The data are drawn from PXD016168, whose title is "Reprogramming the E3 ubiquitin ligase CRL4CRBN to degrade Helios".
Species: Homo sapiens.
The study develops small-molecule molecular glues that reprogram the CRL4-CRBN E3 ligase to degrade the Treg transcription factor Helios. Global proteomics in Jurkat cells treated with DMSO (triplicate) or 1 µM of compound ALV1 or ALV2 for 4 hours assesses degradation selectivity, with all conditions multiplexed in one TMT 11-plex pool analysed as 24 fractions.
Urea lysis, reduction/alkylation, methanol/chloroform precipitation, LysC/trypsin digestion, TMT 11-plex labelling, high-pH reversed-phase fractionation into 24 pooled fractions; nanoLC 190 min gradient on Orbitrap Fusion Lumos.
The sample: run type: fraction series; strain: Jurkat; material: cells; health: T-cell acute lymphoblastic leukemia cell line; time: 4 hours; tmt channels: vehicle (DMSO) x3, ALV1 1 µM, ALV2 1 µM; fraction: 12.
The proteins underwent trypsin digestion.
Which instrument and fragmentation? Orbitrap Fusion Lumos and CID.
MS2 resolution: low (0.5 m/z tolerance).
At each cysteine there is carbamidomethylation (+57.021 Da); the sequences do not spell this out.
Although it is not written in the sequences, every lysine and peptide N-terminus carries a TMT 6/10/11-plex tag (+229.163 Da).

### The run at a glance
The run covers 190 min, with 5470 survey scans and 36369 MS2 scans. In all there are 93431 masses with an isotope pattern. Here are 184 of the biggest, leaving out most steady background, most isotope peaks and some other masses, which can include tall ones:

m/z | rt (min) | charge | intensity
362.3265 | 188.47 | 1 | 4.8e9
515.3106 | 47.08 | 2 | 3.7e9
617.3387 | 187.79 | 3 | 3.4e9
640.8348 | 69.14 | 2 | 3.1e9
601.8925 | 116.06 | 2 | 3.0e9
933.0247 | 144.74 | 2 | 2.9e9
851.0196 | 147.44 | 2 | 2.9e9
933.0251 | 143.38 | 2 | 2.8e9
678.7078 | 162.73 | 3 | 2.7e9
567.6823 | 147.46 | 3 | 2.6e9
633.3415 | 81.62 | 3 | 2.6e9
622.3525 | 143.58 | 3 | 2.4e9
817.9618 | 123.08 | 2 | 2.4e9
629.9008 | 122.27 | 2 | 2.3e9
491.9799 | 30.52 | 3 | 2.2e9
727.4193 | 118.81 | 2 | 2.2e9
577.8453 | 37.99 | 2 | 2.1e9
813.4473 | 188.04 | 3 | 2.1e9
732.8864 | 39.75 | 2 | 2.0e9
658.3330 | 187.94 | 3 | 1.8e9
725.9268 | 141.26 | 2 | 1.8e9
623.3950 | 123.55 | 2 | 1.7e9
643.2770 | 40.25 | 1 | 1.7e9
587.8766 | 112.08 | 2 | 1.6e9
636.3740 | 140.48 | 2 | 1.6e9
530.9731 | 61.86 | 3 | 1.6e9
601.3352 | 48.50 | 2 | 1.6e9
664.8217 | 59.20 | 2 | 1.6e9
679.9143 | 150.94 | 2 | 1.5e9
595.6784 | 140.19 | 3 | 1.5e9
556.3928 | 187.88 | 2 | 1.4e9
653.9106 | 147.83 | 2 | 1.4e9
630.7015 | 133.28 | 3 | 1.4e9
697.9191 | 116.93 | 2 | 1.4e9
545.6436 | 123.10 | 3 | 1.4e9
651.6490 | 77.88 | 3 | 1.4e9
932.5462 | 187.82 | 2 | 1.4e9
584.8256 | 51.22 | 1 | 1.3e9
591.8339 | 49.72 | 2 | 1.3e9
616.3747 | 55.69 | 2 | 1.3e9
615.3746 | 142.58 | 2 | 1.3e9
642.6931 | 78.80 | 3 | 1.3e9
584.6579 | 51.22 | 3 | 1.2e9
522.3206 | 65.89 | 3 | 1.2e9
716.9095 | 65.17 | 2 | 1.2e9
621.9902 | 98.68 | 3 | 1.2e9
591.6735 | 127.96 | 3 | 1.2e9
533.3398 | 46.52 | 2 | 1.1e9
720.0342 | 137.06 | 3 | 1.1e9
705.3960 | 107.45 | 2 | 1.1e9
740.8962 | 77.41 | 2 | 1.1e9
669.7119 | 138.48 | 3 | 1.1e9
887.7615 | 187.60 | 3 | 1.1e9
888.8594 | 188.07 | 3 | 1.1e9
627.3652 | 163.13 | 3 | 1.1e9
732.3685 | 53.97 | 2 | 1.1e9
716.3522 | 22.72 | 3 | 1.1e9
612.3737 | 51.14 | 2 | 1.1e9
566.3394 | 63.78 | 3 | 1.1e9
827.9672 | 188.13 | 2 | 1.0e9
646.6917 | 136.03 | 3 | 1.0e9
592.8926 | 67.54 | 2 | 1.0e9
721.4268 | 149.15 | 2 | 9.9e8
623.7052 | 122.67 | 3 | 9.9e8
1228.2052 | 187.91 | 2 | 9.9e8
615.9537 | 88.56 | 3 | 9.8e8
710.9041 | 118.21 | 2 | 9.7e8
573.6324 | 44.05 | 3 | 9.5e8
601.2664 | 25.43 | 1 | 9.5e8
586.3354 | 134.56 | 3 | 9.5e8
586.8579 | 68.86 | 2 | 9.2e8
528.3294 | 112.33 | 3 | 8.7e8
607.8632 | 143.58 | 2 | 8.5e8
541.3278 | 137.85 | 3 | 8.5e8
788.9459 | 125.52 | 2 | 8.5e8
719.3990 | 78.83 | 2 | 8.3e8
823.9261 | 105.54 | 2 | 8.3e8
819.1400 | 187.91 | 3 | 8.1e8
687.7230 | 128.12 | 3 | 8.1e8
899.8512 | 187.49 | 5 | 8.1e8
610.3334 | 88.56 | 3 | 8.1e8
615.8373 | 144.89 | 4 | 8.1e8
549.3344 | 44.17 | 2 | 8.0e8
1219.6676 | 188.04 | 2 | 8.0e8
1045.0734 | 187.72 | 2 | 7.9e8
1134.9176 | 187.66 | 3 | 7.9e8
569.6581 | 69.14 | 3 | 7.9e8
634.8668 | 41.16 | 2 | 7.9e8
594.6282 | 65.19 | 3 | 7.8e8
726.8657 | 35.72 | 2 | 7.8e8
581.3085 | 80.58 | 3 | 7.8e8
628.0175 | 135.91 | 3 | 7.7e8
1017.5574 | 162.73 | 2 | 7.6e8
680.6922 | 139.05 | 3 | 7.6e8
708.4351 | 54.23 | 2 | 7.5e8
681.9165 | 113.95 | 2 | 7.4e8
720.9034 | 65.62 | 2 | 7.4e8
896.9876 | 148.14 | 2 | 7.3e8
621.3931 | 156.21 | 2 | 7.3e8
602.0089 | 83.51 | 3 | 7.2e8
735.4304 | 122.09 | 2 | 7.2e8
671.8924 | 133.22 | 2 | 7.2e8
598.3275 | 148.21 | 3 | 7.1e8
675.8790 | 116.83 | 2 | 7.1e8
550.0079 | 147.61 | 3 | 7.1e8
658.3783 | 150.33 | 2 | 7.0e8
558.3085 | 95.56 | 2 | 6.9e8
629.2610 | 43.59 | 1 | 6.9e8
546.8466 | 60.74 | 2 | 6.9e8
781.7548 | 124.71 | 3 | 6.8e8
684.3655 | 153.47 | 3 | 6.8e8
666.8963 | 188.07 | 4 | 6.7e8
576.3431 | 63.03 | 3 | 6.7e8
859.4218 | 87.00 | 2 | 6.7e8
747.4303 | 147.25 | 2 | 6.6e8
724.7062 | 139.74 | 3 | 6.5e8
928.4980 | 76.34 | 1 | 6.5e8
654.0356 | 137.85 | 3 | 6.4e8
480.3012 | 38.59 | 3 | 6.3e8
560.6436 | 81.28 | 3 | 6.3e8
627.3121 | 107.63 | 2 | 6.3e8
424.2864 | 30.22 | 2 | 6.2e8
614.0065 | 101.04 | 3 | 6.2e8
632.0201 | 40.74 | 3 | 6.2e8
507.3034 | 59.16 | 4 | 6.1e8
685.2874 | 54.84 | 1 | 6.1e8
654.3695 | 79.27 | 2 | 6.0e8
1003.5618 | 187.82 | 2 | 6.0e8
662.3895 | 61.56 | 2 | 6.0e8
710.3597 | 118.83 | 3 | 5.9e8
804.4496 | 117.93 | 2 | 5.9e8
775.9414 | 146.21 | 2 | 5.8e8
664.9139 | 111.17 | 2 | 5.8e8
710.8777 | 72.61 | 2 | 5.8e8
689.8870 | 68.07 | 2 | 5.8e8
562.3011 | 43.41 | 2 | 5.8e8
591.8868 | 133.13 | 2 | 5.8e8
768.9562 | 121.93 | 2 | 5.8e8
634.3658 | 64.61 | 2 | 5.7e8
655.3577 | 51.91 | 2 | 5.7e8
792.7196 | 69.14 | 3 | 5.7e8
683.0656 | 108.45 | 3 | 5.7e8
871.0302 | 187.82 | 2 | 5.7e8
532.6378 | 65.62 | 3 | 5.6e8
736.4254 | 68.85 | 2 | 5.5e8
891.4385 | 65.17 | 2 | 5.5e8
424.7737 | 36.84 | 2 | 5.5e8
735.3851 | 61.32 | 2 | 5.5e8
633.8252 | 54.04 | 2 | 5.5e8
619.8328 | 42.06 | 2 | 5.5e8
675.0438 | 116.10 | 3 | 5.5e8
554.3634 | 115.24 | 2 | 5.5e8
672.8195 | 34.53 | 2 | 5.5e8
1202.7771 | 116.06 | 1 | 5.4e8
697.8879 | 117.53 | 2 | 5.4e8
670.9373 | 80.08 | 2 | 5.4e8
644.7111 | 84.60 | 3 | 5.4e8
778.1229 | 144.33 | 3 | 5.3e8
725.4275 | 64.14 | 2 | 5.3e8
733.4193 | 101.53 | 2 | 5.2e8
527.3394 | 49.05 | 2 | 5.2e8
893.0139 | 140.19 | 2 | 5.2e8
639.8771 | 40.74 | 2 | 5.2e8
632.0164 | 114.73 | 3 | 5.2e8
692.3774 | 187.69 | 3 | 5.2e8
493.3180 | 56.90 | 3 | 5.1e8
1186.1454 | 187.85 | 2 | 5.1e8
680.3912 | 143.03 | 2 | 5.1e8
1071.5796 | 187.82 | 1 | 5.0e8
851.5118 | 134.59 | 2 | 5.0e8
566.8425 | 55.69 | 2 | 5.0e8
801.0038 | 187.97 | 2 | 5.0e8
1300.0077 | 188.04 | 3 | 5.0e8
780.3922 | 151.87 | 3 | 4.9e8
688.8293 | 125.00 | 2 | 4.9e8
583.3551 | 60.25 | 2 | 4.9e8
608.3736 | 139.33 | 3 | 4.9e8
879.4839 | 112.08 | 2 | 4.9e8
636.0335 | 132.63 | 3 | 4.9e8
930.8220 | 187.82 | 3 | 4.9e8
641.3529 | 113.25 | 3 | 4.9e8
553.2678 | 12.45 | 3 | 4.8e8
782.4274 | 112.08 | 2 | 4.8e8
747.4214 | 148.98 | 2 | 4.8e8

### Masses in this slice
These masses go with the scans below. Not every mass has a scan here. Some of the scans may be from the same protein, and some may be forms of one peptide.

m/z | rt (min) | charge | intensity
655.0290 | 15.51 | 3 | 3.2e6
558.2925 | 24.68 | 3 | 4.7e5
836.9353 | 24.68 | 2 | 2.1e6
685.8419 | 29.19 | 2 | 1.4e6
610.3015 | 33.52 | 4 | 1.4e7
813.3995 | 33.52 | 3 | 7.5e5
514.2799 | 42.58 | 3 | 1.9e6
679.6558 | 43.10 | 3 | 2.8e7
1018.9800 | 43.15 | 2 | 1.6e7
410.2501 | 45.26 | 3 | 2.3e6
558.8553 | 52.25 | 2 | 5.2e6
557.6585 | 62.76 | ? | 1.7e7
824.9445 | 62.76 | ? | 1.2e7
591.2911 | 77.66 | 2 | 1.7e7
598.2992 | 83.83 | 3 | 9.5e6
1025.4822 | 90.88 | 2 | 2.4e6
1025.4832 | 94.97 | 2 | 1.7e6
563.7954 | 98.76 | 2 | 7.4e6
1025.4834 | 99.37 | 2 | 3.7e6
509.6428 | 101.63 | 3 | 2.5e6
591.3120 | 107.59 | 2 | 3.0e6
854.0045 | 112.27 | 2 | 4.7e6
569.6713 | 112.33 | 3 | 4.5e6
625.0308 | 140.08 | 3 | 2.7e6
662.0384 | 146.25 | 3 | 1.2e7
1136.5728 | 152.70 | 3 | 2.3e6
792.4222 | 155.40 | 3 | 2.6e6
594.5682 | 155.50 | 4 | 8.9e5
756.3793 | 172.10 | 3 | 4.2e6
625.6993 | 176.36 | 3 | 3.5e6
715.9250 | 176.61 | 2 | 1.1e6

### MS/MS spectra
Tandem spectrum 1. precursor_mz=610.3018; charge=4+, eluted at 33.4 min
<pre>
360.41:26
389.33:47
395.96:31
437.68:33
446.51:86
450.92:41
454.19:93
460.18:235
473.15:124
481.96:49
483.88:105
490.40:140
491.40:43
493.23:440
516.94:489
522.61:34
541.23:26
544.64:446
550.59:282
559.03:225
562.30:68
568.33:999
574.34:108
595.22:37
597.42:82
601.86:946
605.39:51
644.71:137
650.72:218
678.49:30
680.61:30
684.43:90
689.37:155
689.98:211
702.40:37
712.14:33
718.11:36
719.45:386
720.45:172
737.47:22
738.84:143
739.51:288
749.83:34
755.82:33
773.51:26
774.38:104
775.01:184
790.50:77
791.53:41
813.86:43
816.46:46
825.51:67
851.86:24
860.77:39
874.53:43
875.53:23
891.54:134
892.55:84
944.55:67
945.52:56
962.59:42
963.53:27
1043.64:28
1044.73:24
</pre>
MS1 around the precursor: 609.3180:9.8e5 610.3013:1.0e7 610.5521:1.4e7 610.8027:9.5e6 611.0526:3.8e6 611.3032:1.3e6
What each peak is:
y15^3 568.33
b11^3 516.94
b10^3 493.23
y6 719.45
b12^3 550.59
b9^3 460.18
b15^3 650.72
y6+i 720.45
b9^2 689.37
b10^2 738.84
y4 490.40
y8 891.54
b13^3 574.34
b16^3 684.43
y8^2 446.51
y8+i 892.55
y7 790.50
y5 605.39
y9^2 481.96
y3 389.33
y4+i 491.40
y9 962.59
y7+i 791.53
y6-NH3 702.40
y9+i 963.53
b4 737.47
Assignment: WSPHHNCTQVATANDTTLR
Conf.: 0.99
Source protein: EARP and GARP complex-interacting protein 1 (EIPR1, Q53HC9)

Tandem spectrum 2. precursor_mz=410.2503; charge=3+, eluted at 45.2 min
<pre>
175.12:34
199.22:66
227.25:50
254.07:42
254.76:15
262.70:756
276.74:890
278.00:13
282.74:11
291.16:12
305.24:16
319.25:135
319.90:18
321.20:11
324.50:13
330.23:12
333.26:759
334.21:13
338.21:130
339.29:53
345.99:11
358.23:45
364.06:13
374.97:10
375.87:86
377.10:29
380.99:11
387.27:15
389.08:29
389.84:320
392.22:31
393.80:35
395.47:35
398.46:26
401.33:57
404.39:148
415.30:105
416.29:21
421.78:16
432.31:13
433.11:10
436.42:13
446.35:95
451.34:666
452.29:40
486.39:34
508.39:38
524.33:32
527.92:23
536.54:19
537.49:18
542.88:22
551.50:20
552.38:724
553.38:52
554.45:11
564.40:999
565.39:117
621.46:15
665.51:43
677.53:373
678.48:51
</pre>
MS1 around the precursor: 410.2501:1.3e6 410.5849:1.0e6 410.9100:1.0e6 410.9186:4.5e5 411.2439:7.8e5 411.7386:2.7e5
What each peak is:
y4 564.40
b3^2 276.74
b4^2 333.26
b3 552.38
y3 451.34
y5 677.53
b5^2 389.84
p-H2O^3 404.39
y2 338.21
y4+i 565.39
b2 415.30
b6^2 446.35
b3+i 553.38
y5+i 678.48
b1 358.23
b4 665.51
y3+i 452.29
y1 175.12
a3 524.33
b7^2 527.92
b2+i 416.29
Assignment: QGHLLLYR
Conf.: 0.99
Source protein: Vam6/Vps39-like protein (VPS39, Q96JC1)

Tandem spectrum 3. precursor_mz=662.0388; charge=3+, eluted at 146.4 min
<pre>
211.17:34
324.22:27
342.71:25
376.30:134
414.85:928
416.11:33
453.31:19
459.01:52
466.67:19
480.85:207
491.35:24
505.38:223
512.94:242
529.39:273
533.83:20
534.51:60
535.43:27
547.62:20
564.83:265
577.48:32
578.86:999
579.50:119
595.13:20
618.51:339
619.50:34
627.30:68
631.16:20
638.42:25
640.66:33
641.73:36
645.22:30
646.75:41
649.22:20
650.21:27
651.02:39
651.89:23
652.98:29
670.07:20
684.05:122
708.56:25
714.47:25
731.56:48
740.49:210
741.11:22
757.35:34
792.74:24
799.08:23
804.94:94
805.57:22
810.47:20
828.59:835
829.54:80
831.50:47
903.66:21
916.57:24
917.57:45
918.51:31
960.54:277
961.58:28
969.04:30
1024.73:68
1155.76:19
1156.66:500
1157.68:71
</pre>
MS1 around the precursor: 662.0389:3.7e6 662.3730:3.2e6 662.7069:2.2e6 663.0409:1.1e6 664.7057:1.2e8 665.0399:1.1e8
What each peak is:
b8^2 578.86
y5^2 414.85
y5 828.59
b8 1156.66
y3 618.51
b6 960.54
b7^2 529.39
y7^2 512.94
y2 505.38
b11^2 740.49
b6^2 480.85
y1 376.30
b10^2 684.05
b12^2 804.94
y5+i 829.54
b8+i 1157.68
b9^2 627.30
y7 1024.73
y4 731.56
b5 831.50
y9^2 651.02
y3+i 619.50
y8^2 577.48
b6+i 961.58
b4^2 342.71
y4-NH3 714.47
Assignment: MHDAFEPVPILEK
Conf.: 0.99
Source protein: Vam6/Vps39-like protein (VPS39, Q96JC1)

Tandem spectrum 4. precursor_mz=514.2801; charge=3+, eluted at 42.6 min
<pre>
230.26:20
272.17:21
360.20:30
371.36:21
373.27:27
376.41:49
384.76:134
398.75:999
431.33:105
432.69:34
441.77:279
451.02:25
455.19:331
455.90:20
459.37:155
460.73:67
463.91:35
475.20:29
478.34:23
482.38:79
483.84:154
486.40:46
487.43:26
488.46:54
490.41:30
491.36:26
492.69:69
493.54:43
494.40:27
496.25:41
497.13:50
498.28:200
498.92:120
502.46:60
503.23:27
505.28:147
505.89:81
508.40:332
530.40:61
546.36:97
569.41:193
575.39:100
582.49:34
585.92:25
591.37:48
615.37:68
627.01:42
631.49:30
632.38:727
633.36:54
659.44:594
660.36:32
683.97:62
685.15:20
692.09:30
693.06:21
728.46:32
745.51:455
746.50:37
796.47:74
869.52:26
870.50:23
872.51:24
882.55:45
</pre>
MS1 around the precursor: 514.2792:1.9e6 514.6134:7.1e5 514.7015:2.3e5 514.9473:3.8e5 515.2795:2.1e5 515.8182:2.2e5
What each peak is:
b5^2 398.75
y6 632.38
b4 659.44
y7 745.51
p-H2O^3 508.40
b6^2 455.19
y8^2 441.77
y9^2 498.28
b7^2 483.84
y5 575.39
b3 546.36
b5 796.47
b11^2 683.97
y6+i 633.36
y8 882.55
b10^2 627.01
y7+i 746.50
b4+i 660.36
y3 360.20
y7^2 373.27
y2-NH3 272.17
Assignment: MNALHLGSQANR
Conf.: 0.99
Source protein: Glucose-6-phosphate 1-dehydrogenase (G6PD, P11413)

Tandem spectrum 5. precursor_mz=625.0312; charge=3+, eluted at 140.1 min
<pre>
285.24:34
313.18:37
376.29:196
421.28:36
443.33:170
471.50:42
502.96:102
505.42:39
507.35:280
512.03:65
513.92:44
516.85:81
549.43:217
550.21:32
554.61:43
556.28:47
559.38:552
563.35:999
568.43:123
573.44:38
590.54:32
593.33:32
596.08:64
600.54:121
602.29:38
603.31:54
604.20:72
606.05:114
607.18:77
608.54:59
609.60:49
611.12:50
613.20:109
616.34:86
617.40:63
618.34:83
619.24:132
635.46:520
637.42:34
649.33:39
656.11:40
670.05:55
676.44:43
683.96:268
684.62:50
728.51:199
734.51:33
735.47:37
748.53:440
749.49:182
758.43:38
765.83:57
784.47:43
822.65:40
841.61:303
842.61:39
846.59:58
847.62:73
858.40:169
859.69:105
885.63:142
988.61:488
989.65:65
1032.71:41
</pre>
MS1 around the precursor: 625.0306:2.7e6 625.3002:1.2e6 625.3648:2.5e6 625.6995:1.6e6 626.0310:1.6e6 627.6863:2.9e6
What each peak is:
b7^2 563.35
y3 635.46
b6 988.61
y4 748.53
b5 841.61
y2 507.35
b9^2 683.96
b4 728.51
y1 376.29
y5^2 or a2 443.33
y5 885.63
p-H2O^3 619.24
b3 600.54
y3-NH3 618.34
y6^2 516.85
b6+i 989.65
b2 471.50
y6 1032.71
b5+i 842.61
y7^2 573.44
b5^2 421.28
y8^2 637.42
Assignment: LQEQIFHLQMK
Conf.: 0.99
Source protein: E3 ubiquitin-protein ligase Jade-2 (JADE2, Q9NQC1)

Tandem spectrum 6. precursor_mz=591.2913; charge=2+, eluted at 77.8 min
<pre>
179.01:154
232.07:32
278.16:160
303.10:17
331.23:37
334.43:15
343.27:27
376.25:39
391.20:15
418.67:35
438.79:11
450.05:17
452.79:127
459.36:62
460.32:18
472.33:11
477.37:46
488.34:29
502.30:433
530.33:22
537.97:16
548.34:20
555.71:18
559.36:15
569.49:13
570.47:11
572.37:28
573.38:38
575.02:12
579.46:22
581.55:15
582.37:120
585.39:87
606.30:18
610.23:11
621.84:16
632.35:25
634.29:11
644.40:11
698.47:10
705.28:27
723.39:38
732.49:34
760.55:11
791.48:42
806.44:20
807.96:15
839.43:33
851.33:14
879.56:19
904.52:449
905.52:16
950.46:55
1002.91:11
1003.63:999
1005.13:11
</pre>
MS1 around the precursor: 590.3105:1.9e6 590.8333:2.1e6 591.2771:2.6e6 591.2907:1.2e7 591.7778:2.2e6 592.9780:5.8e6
What each peak is:
b7 1003.63
b6 904.52
y2 278.16
y1 179.01
p-H2O^2 582.37
b5 791.48
y7 839.43
b1 343.27
b6+i 905.52
Assignment: IEGDM[Oxidation]IVC
Conf.: 0.99
Source protein: Large ribosomal subunit protein uL18 (RPL5, P46777)

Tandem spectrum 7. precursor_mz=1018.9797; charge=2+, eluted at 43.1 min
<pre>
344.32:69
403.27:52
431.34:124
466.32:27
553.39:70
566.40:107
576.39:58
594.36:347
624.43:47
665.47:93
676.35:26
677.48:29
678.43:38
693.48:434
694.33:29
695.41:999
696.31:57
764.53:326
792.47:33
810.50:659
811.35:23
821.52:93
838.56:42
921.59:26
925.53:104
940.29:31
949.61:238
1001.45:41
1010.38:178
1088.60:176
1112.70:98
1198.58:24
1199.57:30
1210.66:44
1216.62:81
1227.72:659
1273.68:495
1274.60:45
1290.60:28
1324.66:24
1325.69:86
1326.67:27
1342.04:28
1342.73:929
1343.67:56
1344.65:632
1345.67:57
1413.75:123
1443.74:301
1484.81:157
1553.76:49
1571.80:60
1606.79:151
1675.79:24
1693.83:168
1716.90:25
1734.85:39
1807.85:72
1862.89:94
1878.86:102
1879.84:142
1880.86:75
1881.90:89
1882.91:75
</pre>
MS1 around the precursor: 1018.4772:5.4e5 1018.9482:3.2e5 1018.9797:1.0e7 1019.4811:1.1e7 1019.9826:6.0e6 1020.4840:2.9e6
What each peak is:
y6 695.41
b10 1342.73
y7 810.50
b9 1227.72
y12 1344.65
y11 1273.68
b4 693.48
b3 594.36
b5 764.53
y13 1443.74
b7 949.61
p-H2O^2 1010.38
y9 1088.60
y15 1693.83
b12 1484.81
y14 1606.79
b2 431.34
b11 1413.75
a3 566.40
y8 925.53
b8 1112.70
b15 1862.89
b6 821.52
a4 665.47
b10-NH3 1325.69
y10 1216.62
y4 553.39
b1 344.32
b13 1571.80
b3-H2O 576.39
y12+i 1345.67
y6+i 696.31
b10+i 1343.67
a2 403.27
b13-H2O 1553.76
y5 624.43
y11+i 1274.60
b9-NH3 1210.66
y15-H2O^2 838.56
b14 1734.85
y6-NH3 678.43
y7-H2O 792.47
y10-NH3 1199.57
b4+i 694.33
y6-H2O 677.48
y3 466.32
b4-NH3 676.35
a7 921.59
b14-H2O 1716.90
y15-H2O 1675.79
b10-H2O 1324.66
y10-H2O 1198.58
y7+i 811.35
Assignment: NSYVAGQYDDAASYQR
Conf.: 0.99
Source protein: Glucose-6-phosphate 1-dehydrogenase (G6PD, P11413)

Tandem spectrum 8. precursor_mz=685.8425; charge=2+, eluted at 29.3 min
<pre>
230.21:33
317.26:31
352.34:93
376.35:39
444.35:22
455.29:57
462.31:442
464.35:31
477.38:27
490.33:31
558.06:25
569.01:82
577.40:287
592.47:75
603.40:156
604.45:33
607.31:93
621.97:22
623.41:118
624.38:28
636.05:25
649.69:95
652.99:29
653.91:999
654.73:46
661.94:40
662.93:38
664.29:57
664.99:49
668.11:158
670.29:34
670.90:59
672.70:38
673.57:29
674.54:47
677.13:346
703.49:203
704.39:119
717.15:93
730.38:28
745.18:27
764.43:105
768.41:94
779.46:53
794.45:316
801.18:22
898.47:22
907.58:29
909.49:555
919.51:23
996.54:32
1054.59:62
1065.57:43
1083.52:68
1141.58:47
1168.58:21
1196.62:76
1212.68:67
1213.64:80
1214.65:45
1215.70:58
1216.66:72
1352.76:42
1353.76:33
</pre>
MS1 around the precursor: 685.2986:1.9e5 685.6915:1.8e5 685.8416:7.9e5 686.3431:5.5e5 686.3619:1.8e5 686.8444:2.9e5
What each peak is:
b6 909.49
y4 462.31
p-H2O^2 677.13
b5 794.45
y5 577.40
b9 1196.62
b3 592.47
b8 1083.52
y9 1054.59
y7 779.46
b8-H2O 1065.57
b7 996.54
b2 464.35
b1 317.26
y8 907.58
y4-H2O 444.35
Assignment: SFQSDDSSLR
Conf.: 0.99
Source protein: Mis18-binding protein 1 (MIS18BP1, Q6P0N0)

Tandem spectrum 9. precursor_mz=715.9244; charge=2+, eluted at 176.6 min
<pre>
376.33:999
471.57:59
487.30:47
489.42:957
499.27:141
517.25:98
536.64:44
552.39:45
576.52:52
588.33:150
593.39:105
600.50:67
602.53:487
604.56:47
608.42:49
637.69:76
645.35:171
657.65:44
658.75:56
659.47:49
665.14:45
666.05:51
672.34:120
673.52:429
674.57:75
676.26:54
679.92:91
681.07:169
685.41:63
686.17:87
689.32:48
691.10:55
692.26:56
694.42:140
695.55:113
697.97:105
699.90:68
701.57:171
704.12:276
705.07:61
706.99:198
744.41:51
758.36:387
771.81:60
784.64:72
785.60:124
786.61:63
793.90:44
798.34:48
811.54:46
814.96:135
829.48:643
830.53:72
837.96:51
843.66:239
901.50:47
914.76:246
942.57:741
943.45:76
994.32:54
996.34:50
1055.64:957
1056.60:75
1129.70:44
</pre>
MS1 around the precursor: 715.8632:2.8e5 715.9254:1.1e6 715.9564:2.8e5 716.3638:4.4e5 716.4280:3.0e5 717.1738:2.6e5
What each peak is:
y1 376.33
a3 489.42
b8 1055.64
y6 914.76
y5 or b6 843.66
p-H2O^2 706.99
y3 or b4 588.33
b3-H2O 499.27
b3 517.25
b8+i 1056.60
b5 744.41
Assignment: EASARVDPK
Conf.: 0.45
Source protein: Solute carrier family 12 member 3 (SLC12A3, P55017), if the peptide is right

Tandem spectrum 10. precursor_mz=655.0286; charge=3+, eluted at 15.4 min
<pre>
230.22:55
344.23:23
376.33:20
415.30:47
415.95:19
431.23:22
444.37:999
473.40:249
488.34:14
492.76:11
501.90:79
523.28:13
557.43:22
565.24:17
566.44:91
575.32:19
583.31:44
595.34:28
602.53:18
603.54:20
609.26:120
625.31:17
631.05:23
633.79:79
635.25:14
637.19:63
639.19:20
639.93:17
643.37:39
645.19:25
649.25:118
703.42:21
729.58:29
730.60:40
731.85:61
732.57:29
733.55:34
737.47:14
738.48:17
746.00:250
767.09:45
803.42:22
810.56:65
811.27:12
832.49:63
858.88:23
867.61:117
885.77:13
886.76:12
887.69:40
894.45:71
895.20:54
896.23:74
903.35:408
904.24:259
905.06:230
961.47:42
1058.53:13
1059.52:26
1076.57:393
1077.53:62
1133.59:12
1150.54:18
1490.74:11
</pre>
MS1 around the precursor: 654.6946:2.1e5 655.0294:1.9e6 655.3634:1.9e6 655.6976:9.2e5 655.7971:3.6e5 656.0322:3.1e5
What each peak is:
y4^2 444.37
b8 1076.57
b10^2 746.00
y2 473.40
p-H2O^3 649.25
y6^2 566.44
y5^2 501.90
y11^2 810.56
b6 832.49
b8+i 1077.53
y10^2 767.09
b7 961.47
y4 887.69
y9-H2O^2 729.58
b8-NH3 1059.52
y7^2 631.05
b1 344.23
b2 431.23
b5 703.42
y1 376.33
b3 488.34
b9 1133.59
b10 1490.74
Assignment: NSGSQEEDGKPK
Conf.: 0.99
Source protein: Zinc finger CCCH domain-containing protein 8 (ZC3H8, Q8N5P1)

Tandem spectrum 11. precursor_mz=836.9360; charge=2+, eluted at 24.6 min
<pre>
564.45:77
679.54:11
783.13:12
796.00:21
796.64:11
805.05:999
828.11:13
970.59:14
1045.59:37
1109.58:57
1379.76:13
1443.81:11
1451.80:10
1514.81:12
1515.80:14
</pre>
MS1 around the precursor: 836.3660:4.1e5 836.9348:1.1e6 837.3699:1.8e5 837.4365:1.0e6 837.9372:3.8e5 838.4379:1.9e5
What each peak is:
y3 564.45
b7 1109.58
y4 679.54
Assignment: PM[Oxidation]TQYQDTSK
Conf.: 0.85
Source protein: Survival of motor neuron-related-splicing factor 30 (SMNDC1, O75940)

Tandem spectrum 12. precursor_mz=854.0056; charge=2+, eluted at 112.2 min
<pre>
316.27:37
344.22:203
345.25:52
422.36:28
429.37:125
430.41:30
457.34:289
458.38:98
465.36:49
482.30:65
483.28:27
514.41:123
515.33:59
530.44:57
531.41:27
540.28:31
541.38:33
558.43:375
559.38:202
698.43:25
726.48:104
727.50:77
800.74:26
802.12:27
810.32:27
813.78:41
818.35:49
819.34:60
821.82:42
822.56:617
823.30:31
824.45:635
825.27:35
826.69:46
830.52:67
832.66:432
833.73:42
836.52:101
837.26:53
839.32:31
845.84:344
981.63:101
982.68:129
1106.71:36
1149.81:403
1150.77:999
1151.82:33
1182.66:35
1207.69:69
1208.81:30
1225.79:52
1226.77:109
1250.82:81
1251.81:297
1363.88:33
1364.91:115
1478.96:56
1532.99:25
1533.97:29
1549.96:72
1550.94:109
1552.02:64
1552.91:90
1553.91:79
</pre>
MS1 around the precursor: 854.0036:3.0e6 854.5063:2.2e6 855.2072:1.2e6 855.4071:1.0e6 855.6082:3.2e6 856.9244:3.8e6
What each peak is:
y11 1149.81
b3 558.43
b2 457.34
b1 344.22
a2 429.37
b5 726.48
y9 981.63
b2+i 458.38
y12 1250.82
b10-H2O 1207.69
y4 482.30
a3 530.44
b10 1225.79
y4-NH3 465.36
a1 316.27
b9-H2O 1106.71
b3-NH3 541.38
y13 1363.88
b3-H2O 540.28
b13+i 1533.97
y4+i 483.28
a5 698.43
b13 1532.99
Assignment: NLTPAPLTSTPPLR
Conf.: 0.99
Source protein: Isoform 3 of Ninein (NIN, Q8N4C6-10)

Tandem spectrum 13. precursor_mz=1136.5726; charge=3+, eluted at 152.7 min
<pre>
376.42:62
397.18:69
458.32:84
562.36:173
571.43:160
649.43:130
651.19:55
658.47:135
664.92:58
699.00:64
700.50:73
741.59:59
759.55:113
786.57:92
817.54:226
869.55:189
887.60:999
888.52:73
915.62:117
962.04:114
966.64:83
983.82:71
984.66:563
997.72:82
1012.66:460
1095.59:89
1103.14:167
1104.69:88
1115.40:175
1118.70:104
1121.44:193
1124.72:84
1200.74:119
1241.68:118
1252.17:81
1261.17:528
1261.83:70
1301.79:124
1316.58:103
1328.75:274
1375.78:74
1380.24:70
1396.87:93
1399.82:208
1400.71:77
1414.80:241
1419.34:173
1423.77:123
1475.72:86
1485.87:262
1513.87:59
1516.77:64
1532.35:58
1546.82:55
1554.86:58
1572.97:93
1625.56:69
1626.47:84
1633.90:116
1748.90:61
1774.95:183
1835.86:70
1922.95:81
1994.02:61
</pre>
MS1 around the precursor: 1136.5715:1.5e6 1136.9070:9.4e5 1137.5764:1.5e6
What each peak is: no assignments
Assignment: no reliable match

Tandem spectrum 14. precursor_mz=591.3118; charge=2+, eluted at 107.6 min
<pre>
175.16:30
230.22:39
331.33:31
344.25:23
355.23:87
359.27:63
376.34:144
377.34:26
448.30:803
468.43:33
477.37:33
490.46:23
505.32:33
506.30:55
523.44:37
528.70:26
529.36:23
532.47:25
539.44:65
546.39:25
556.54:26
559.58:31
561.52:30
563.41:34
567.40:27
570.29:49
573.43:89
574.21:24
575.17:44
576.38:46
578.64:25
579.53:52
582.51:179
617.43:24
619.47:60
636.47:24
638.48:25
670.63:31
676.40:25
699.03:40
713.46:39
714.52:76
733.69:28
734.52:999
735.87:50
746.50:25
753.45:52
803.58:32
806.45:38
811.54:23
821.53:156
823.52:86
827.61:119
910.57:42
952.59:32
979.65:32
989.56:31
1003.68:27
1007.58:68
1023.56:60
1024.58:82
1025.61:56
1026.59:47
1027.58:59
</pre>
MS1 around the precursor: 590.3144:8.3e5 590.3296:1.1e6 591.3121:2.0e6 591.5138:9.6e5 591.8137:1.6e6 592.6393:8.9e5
What each peak is:
b4 734.52
y3 448.30
p-H2O^2 582.51
b5 821.53
y6 823.52
b6 1007.58
b1 359.27
b3 619.47
b2 506.30
y6-NH3 806.45
y4 563.41
b5-H2O 803.58
a1 331.33
b6-H2O 989.56
y1 175.16
y4-NH3 546.39
y5 676.40
y2-NH3 344.25
Assignment: EFLDSWR
Conf.: 0.99
Source protein: DNA ligase 4 (LIG4, P49917)

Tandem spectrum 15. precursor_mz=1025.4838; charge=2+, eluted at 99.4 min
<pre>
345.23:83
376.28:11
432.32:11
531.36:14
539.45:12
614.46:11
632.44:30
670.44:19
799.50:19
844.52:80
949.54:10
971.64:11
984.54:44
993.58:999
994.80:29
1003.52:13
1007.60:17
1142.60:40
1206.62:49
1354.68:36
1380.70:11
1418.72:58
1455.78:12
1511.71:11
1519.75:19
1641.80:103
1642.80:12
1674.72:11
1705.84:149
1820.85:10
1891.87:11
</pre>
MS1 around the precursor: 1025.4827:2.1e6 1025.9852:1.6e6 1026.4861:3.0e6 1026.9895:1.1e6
What each peak is:
y12 1705.84
b1 345.23
b6 844.52
y9 1418.72
y7 1206.62
b4 632.44
y3 670.44
y4 799.50
b3 531.36
y2 539.45
b10 1380.70
y1 376.28
b12 1674.72
b2 432.32
b11 1511.71
b4-H2O 614.46
Assignment: N[Deamidated]SVTPDMM[Oxidation]EEMYK
Conf.: 0.55
Alternative assignments: N[Deamidated]SVTPDM[Oxidation]MEEMYK 0.40
These differ only in where the modification sits.
Source protein: Large ribosomal subunit protein uL18 (RPL5, P46777)

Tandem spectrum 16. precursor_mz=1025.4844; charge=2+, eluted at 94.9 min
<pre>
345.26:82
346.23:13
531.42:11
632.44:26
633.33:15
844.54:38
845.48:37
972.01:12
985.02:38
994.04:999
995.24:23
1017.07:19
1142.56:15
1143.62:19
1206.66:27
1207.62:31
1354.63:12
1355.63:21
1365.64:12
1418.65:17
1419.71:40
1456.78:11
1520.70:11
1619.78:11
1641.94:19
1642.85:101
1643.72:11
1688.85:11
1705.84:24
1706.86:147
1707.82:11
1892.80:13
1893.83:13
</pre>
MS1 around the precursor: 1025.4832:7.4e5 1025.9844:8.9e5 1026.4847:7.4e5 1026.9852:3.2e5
What each peak is:
b1 345.26
b6 844.54
y7 1206.66
b4 632.44
y12 1705.84
y12-NH3 1688.85
Assignment: N[Deamidated]SVTPDMM[Oxidation]EEMYK
Conf.: 0.15
Alternative assignments: N[Deamidated]SVTPDMMEEM[Oxidation]YK 0.15; N[Deamidated]SVTPDM[Oxidation]MEEMYK 0.10
These differ only in where the modification sits.
Source protein: Large ribosomal subunit protein uL18 (RPL5, P46777), if the peptide is right

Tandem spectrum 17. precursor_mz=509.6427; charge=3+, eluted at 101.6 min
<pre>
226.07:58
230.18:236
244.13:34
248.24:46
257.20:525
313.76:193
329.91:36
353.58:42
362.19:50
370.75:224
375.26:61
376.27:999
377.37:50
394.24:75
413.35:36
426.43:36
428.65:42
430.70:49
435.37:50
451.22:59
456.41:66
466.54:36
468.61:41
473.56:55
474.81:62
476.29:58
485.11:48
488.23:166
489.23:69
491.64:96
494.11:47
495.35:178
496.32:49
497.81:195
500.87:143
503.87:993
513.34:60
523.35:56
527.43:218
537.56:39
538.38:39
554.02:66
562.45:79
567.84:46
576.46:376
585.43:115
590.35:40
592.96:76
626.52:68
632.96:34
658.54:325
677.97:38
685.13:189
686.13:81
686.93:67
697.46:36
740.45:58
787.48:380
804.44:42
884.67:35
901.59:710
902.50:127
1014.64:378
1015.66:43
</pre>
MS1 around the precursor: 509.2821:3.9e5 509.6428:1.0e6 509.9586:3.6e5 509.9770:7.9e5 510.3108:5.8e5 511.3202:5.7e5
What each peak is:
y1 376.27
p-H2O^3 503.87
b6 901.59
y2^2 257.20
b5 787.48
b7 1014.64
b8^2 576.46
b4 658.54
y4^2 370.75
b3 527.43
y3^2 313.76
y2-H2O 495.35
y6^2 500.87
b6+i 902.50
y8^2 592.96
b5^2 394.24
y3 626.52
b2 456.41
y2 513.34
y4 740.45
y1+i 377.37
y5^2 435.37
b7+i 1015.66
b4^2 329.91
Assignment: LLAMENIHK
Conf.: 0.99
Source protein: Isoform 3 of Ninein (NIN, Q8N4C6-10) (or a close relative)

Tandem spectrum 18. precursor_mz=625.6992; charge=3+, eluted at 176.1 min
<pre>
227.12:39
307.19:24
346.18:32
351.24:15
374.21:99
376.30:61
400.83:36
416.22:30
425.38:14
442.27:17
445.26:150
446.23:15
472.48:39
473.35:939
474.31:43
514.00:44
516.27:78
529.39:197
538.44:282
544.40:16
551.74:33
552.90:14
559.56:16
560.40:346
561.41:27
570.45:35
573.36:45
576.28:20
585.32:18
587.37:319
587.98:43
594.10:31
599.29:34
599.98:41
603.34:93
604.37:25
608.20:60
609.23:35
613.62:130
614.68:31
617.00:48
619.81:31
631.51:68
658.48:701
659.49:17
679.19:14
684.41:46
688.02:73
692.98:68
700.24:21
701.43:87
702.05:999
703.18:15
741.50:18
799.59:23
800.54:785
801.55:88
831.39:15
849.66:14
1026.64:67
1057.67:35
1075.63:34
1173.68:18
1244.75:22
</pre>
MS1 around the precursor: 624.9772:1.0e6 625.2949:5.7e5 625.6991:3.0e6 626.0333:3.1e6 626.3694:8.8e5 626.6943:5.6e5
What each peak is:
b11^2 702.05
y2 473.35
b5 800.54
b10^2 658.48
y3 560.40
b8^2 587.37
y8^2 538.44
y8-H2O^2 529.39
b5+i 801.55
b4 701.43
y4 631.51
b11-H2O^2 692.98
b7 1026.64
y1 376.30
b7^2 514.00
y2+i 474.31
b3 570.45
y8 1075.63
y3+i 561.41
b9 1244.75
b8 1173.68
Assignment: VIQMVPEFAASPK
Conf.: 0.99
Source protein: Sorting nexin-29 (SNX29, Q8TEQ0)

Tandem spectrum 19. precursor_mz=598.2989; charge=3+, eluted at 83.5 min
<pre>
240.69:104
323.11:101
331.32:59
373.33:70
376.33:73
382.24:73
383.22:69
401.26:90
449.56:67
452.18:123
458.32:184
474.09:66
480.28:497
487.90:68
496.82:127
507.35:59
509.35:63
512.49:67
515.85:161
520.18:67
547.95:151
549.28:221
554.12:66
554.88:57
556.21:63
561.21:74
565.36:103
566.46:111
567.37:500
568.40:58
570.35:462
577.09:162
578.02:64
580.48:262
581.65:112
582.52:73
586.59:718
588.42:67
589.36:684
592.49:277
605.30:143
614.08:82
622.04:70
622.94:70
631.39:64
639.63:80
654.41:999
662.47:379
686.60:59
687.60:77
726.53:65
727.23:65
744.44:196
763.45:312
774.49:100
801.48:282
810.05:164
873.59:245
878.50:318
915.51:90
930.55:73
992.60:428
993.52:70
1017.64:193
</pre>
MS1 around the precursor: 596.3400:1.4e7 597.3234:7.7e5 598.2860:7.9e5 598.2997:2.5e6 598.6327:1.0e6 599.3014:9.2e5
What each peak is:
y6 654.41
y5 567.37
y4 480.28
b8^2 570.35
b7 992.60
b4 662.47
b6 878.50
b5 763.45
y7 801.48
p-H2O^3 592.49
b3 549.28
y8^2 458.32
b13^2 810.05
y9^2 515.85
b7^2 496.82
y10^2 566.46
y4^2 240.69
b12^2 774.49
y8 915.51
y7^2 401.26
b9^2 or y11-H2O^2 614.08
y11^2 622.94
b7+i 993.52
b7-H2O^2 487.90
y5+i 568.40
Assignment: FGDLTDNFSSPHAR
Conf.: 0.99
Source protein: Double-stranded RNA-specific editase 1 (ADARB1, P78563)

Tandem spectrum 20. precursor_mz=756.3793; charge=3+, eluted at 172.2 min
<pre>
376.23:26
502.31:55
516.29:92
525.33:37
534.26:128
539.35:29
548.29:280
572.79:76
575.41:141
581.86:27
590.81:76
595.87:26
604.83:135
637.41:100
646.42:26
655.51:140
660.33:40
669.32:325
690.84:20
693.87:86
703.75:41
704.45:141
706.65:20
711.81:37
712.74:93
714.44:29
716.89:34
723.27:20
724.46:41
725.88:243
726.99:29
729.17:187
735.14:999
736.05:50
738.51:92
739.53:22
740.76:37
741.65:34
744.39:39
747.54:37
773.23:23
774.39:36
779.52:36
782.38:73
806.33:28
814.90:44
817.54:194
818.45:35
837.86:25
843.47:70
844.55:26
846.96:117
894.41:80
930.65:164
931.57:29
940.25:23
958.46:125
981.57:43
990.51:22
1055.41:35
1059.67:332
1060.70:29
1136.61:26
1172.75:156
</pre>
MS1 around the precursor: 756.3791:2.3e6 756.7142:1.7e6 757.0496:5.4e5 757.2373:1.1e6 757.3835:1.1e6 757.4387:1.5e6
What each peak is:
y8 1059.67
b9^2 669.32
b7^2 548.29
b10^2 725.88
y6 817.54
y7 930.65
y9 1172.75
y5 704.45
y4 575.41
y10^2 655.51
b8^2 604.83
b6 958.46
b12^2 846.96
y11^2 712.74
y14^2 894.41
b5 843.47
y6+i 818.45
y8+i 1060.70
a3 539.35
y7+i 931.57
b4 714.44
b5+i 844.55
b14^2 990.51
Assignment: YSSM[Oxidation]EDHLEILEWTLR
Conf.: 0.99
Source protein: DNA polymerase delta subunit 2 (POLD2, P49005)

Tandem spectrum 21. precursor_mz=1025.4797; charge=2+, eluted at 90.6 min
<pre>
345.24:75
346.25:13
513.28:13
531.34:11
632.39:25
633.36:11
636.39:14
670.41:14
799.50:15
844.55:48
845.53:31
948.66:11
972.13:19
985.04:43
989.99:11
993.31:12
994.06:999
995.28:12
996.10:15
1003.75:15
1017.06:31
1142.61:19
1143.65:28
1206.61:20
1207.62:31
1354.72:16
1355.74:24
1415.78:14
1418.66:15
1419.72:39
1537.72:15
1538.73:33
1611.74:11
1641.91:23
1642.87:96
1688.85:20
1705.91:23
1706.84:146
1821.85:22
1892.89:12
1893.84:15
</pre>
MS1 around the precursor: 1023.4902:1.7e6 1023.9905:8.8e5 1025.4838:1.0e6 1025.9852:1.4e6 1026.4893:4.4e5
What each peak is:
b1 345.24
b6 844.55
b6+i 845.53
b4 632.39
y12 1705.91
y7 1206.61
y4 799.50
y3 670.41
b3 531.34
b4+i 633.36
Assignment: N[Deamidated]SVTPDMM[Oxidation]EEMYK
Conf.: 0.30
Alternative assignments: N[Deamidated]SVTPDM[Oxidation]MEEMYK 0.20
These differ only in where the modification sits.
Source protein: Large ribosomal subunit protein uL18 (RPL5, P46777), if the peptide is right

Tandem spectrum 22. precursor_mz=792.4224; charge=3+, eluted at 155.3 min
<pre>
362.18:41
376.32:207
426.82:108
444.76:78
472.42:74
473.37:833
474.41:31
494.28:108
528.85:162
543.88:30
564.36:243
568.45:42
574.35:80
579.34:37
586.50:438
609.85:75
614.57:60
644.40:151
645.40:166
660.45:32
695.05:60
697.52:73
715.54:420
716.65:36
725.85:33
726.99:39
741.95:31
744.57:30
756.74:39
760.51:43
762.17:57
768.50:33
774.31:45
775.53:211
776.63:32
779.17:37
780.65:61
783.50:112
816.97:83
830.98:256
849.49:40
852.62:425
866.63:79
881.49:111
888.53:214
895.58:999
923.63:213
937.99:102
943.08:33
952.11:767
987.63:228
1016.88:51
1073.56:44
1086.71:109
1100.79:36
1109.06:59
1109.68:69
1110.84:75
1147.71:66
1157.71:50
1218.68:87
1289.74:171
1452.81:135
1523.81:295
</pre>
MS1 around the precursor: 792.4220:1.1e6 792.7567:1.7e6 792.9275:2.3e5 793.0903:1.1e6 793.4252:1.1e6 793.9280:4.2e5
What each peak is:
b14^2 895.58
y2 473.37
b15^2 952.11
y3 586.50
y5 852.62
y4 715.54
b12 1523.81
b13^2 830.98
b7 987.63
b6 888.53
y6 923.63
b5 775.53
y1 376.32
b10 1289.74
b10^2 645.40
b4 644.40
b11 1452.81
y7 1086.71
y5^2 426.82
b9 1218.68
b8^2 574.35
y13^2 866.63
b9^2 609.85
b2 472.42
y4-H2O 697.52
b8 1147.71
y10^2 695.05
y8 1157.71
y3-H2O 568.45
b11^2 726.99
y8^2 579.34
y4+i 716.65
b15-H2O^2 943.08
b5+i 776.63
y2+i 474.41
y11^2 744.57
y7^2 543.88
Assignment: IEGDMIVCAAYAHELPK
Conf.: 0.99
Source protein: Large ribosomal subunit protein uL18 (RPL5, P46777)

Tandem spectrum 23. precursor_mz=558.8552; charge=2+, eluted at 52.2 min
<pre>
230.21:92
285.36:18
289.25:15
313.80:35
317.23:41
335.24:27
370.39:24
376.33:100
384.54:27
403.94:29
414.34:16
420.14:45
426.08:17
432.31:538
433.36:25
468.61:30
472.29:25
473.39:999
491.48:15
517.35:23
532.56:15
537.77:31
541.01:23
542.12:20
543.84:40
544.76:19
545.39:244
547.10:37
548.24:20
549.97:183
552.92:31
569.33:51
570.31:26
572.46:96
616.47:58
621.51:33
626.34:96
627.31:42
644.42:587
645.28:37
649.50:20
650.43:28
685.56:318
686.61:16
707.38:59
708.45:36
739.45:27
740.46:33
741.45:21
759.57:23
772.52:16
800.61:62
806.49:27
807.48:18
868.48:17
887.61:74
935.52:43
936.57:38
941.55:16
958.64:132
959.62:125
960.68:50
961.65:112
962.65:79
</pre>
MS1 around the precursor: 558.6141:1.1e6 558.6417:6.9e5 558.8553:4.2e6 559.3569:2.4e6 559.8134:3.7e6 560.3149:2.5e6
What each peak is: no assignments
Assignment: no confident match

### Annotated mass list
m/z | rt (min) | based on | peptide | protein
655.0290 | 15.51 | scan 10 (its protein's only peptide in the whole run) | NSGSQEEDGKPK | ZC3H8 (rests on one peptide)
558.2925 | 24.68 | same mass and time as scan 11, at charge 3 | PM[Oxidation]TQYQDTSK | SMNDC1
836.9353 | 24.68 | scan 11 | PM[Oxidation]TQYQDTSK | SMNDC1
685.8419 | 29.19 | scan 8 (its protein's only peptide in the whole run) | SFQSDDSSLR | MIS18BP1 (rests on one peptide)
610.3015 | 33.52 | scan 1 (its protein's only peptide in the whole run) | WSPHHNCTQVATANDTTLR | EIPR1 (rests on one peptide)
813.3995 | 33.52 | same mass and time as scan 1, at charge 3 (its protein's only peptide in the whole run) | WSPHHNCTQVATANDTTLR | EIPR1 (rests on one peptide)
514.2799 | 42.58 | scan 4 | MNALHLGSQANR | G6PD
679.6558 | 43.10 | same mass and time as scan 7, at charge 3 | NSYVAGQYDDAASYQR | G6PD
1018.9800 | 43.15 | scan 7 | NSYVAGQYDDAASYQR | G6PD
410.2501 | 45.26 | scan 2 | QGHLLLYR | VPS39
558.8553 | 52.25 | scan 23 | unknown | -
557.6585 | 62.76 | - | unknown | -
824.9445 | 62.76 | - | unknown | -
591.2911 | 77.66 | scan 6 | IEGDM[Oxidation]IVC | RPL5
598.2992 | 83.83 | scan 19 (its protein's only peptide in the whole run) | FGDLTDNFSSPHAR | ADARB1 (rests on one peptide)
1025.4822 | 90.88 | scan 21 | N[Deamidated]SVTPDMM[Oxidation]EEMYK (only a guess) | RPL5, if the peptide is right
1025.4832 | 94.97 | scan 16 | N[Deamidated]SVTPDMM[Oxidation]EEMYK (only a guess) | RPL5, if the peptide is right
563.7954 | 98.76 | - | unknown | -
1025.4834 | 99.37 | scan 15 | N[Deamidated]SVTPDMM[Oxidation]EEMYK (site uncertain) | RPL5
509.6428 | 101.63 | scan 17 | LLAMENIHK | NIN (or a close relative)
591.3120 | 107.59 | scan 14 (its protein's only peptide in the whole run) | EFLDSWR | LIG4 (rests on one peptide)
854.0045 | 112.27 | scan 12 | NLTPAPLTSTPPLR | NIN
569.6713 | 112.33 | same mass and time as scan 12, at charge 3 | NLTPAPLTSTPPLR | NIN
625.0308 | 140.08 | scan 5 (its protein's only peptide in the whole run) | LQEQIFHLQMK | JADE2 (rests on one peptide)
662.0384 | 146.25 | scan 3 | MHDAFEPVPILEK | VPS39
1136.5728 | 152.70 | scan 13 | unknown | -
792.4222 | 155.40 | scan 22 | IEGDMIVCAAYAHELPK | RPL5
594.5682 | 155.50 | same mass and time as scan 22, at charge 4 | IEGDMIVCAAYAHELPK | RPL5
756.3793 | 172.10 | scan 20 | YSSM[Oxidation]EDHLEILEWTLR | POLD2
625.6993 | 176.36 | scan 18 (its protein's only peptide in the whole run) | VIQMVPEFAASPK | SNX29 (rests on one peptide)
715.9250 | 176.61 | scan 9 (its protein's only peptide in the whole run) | EASARVDPK (only a guess) | SLC12A3, if the peptide is right (rests on one peptide)

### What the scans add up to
- Scans 2 and 3: 2 peptides of Vam6/Vps39-like protein (VPS39, Q96JC1). These scans cover residues 1-13 and 34-41 of its 886 residues.
- Scans 4 and 7: 2 peptides of Glucose-6-phosphate 1-dehydrogenase (G6PD, P11413). These scans cover residues 105-120 and 125-136 of its 515 residues.
- Scans 6, 15 and 22: 3 peptides of Large ribosomal subunit protein uL18 (RPL5, P46777). These scans cover residues 69-85 and 229-241 of its 297 residues. Scans 16 and 21 may belong here too.
- Scans 12 and 17: 2 peptides of Isoform 3 of Ninein (NIN, Q8N4C6-10). These scans cover residues 970-978 and 2102-2115 of its 2116 residues. 1 of the peptides could also come from a close relative.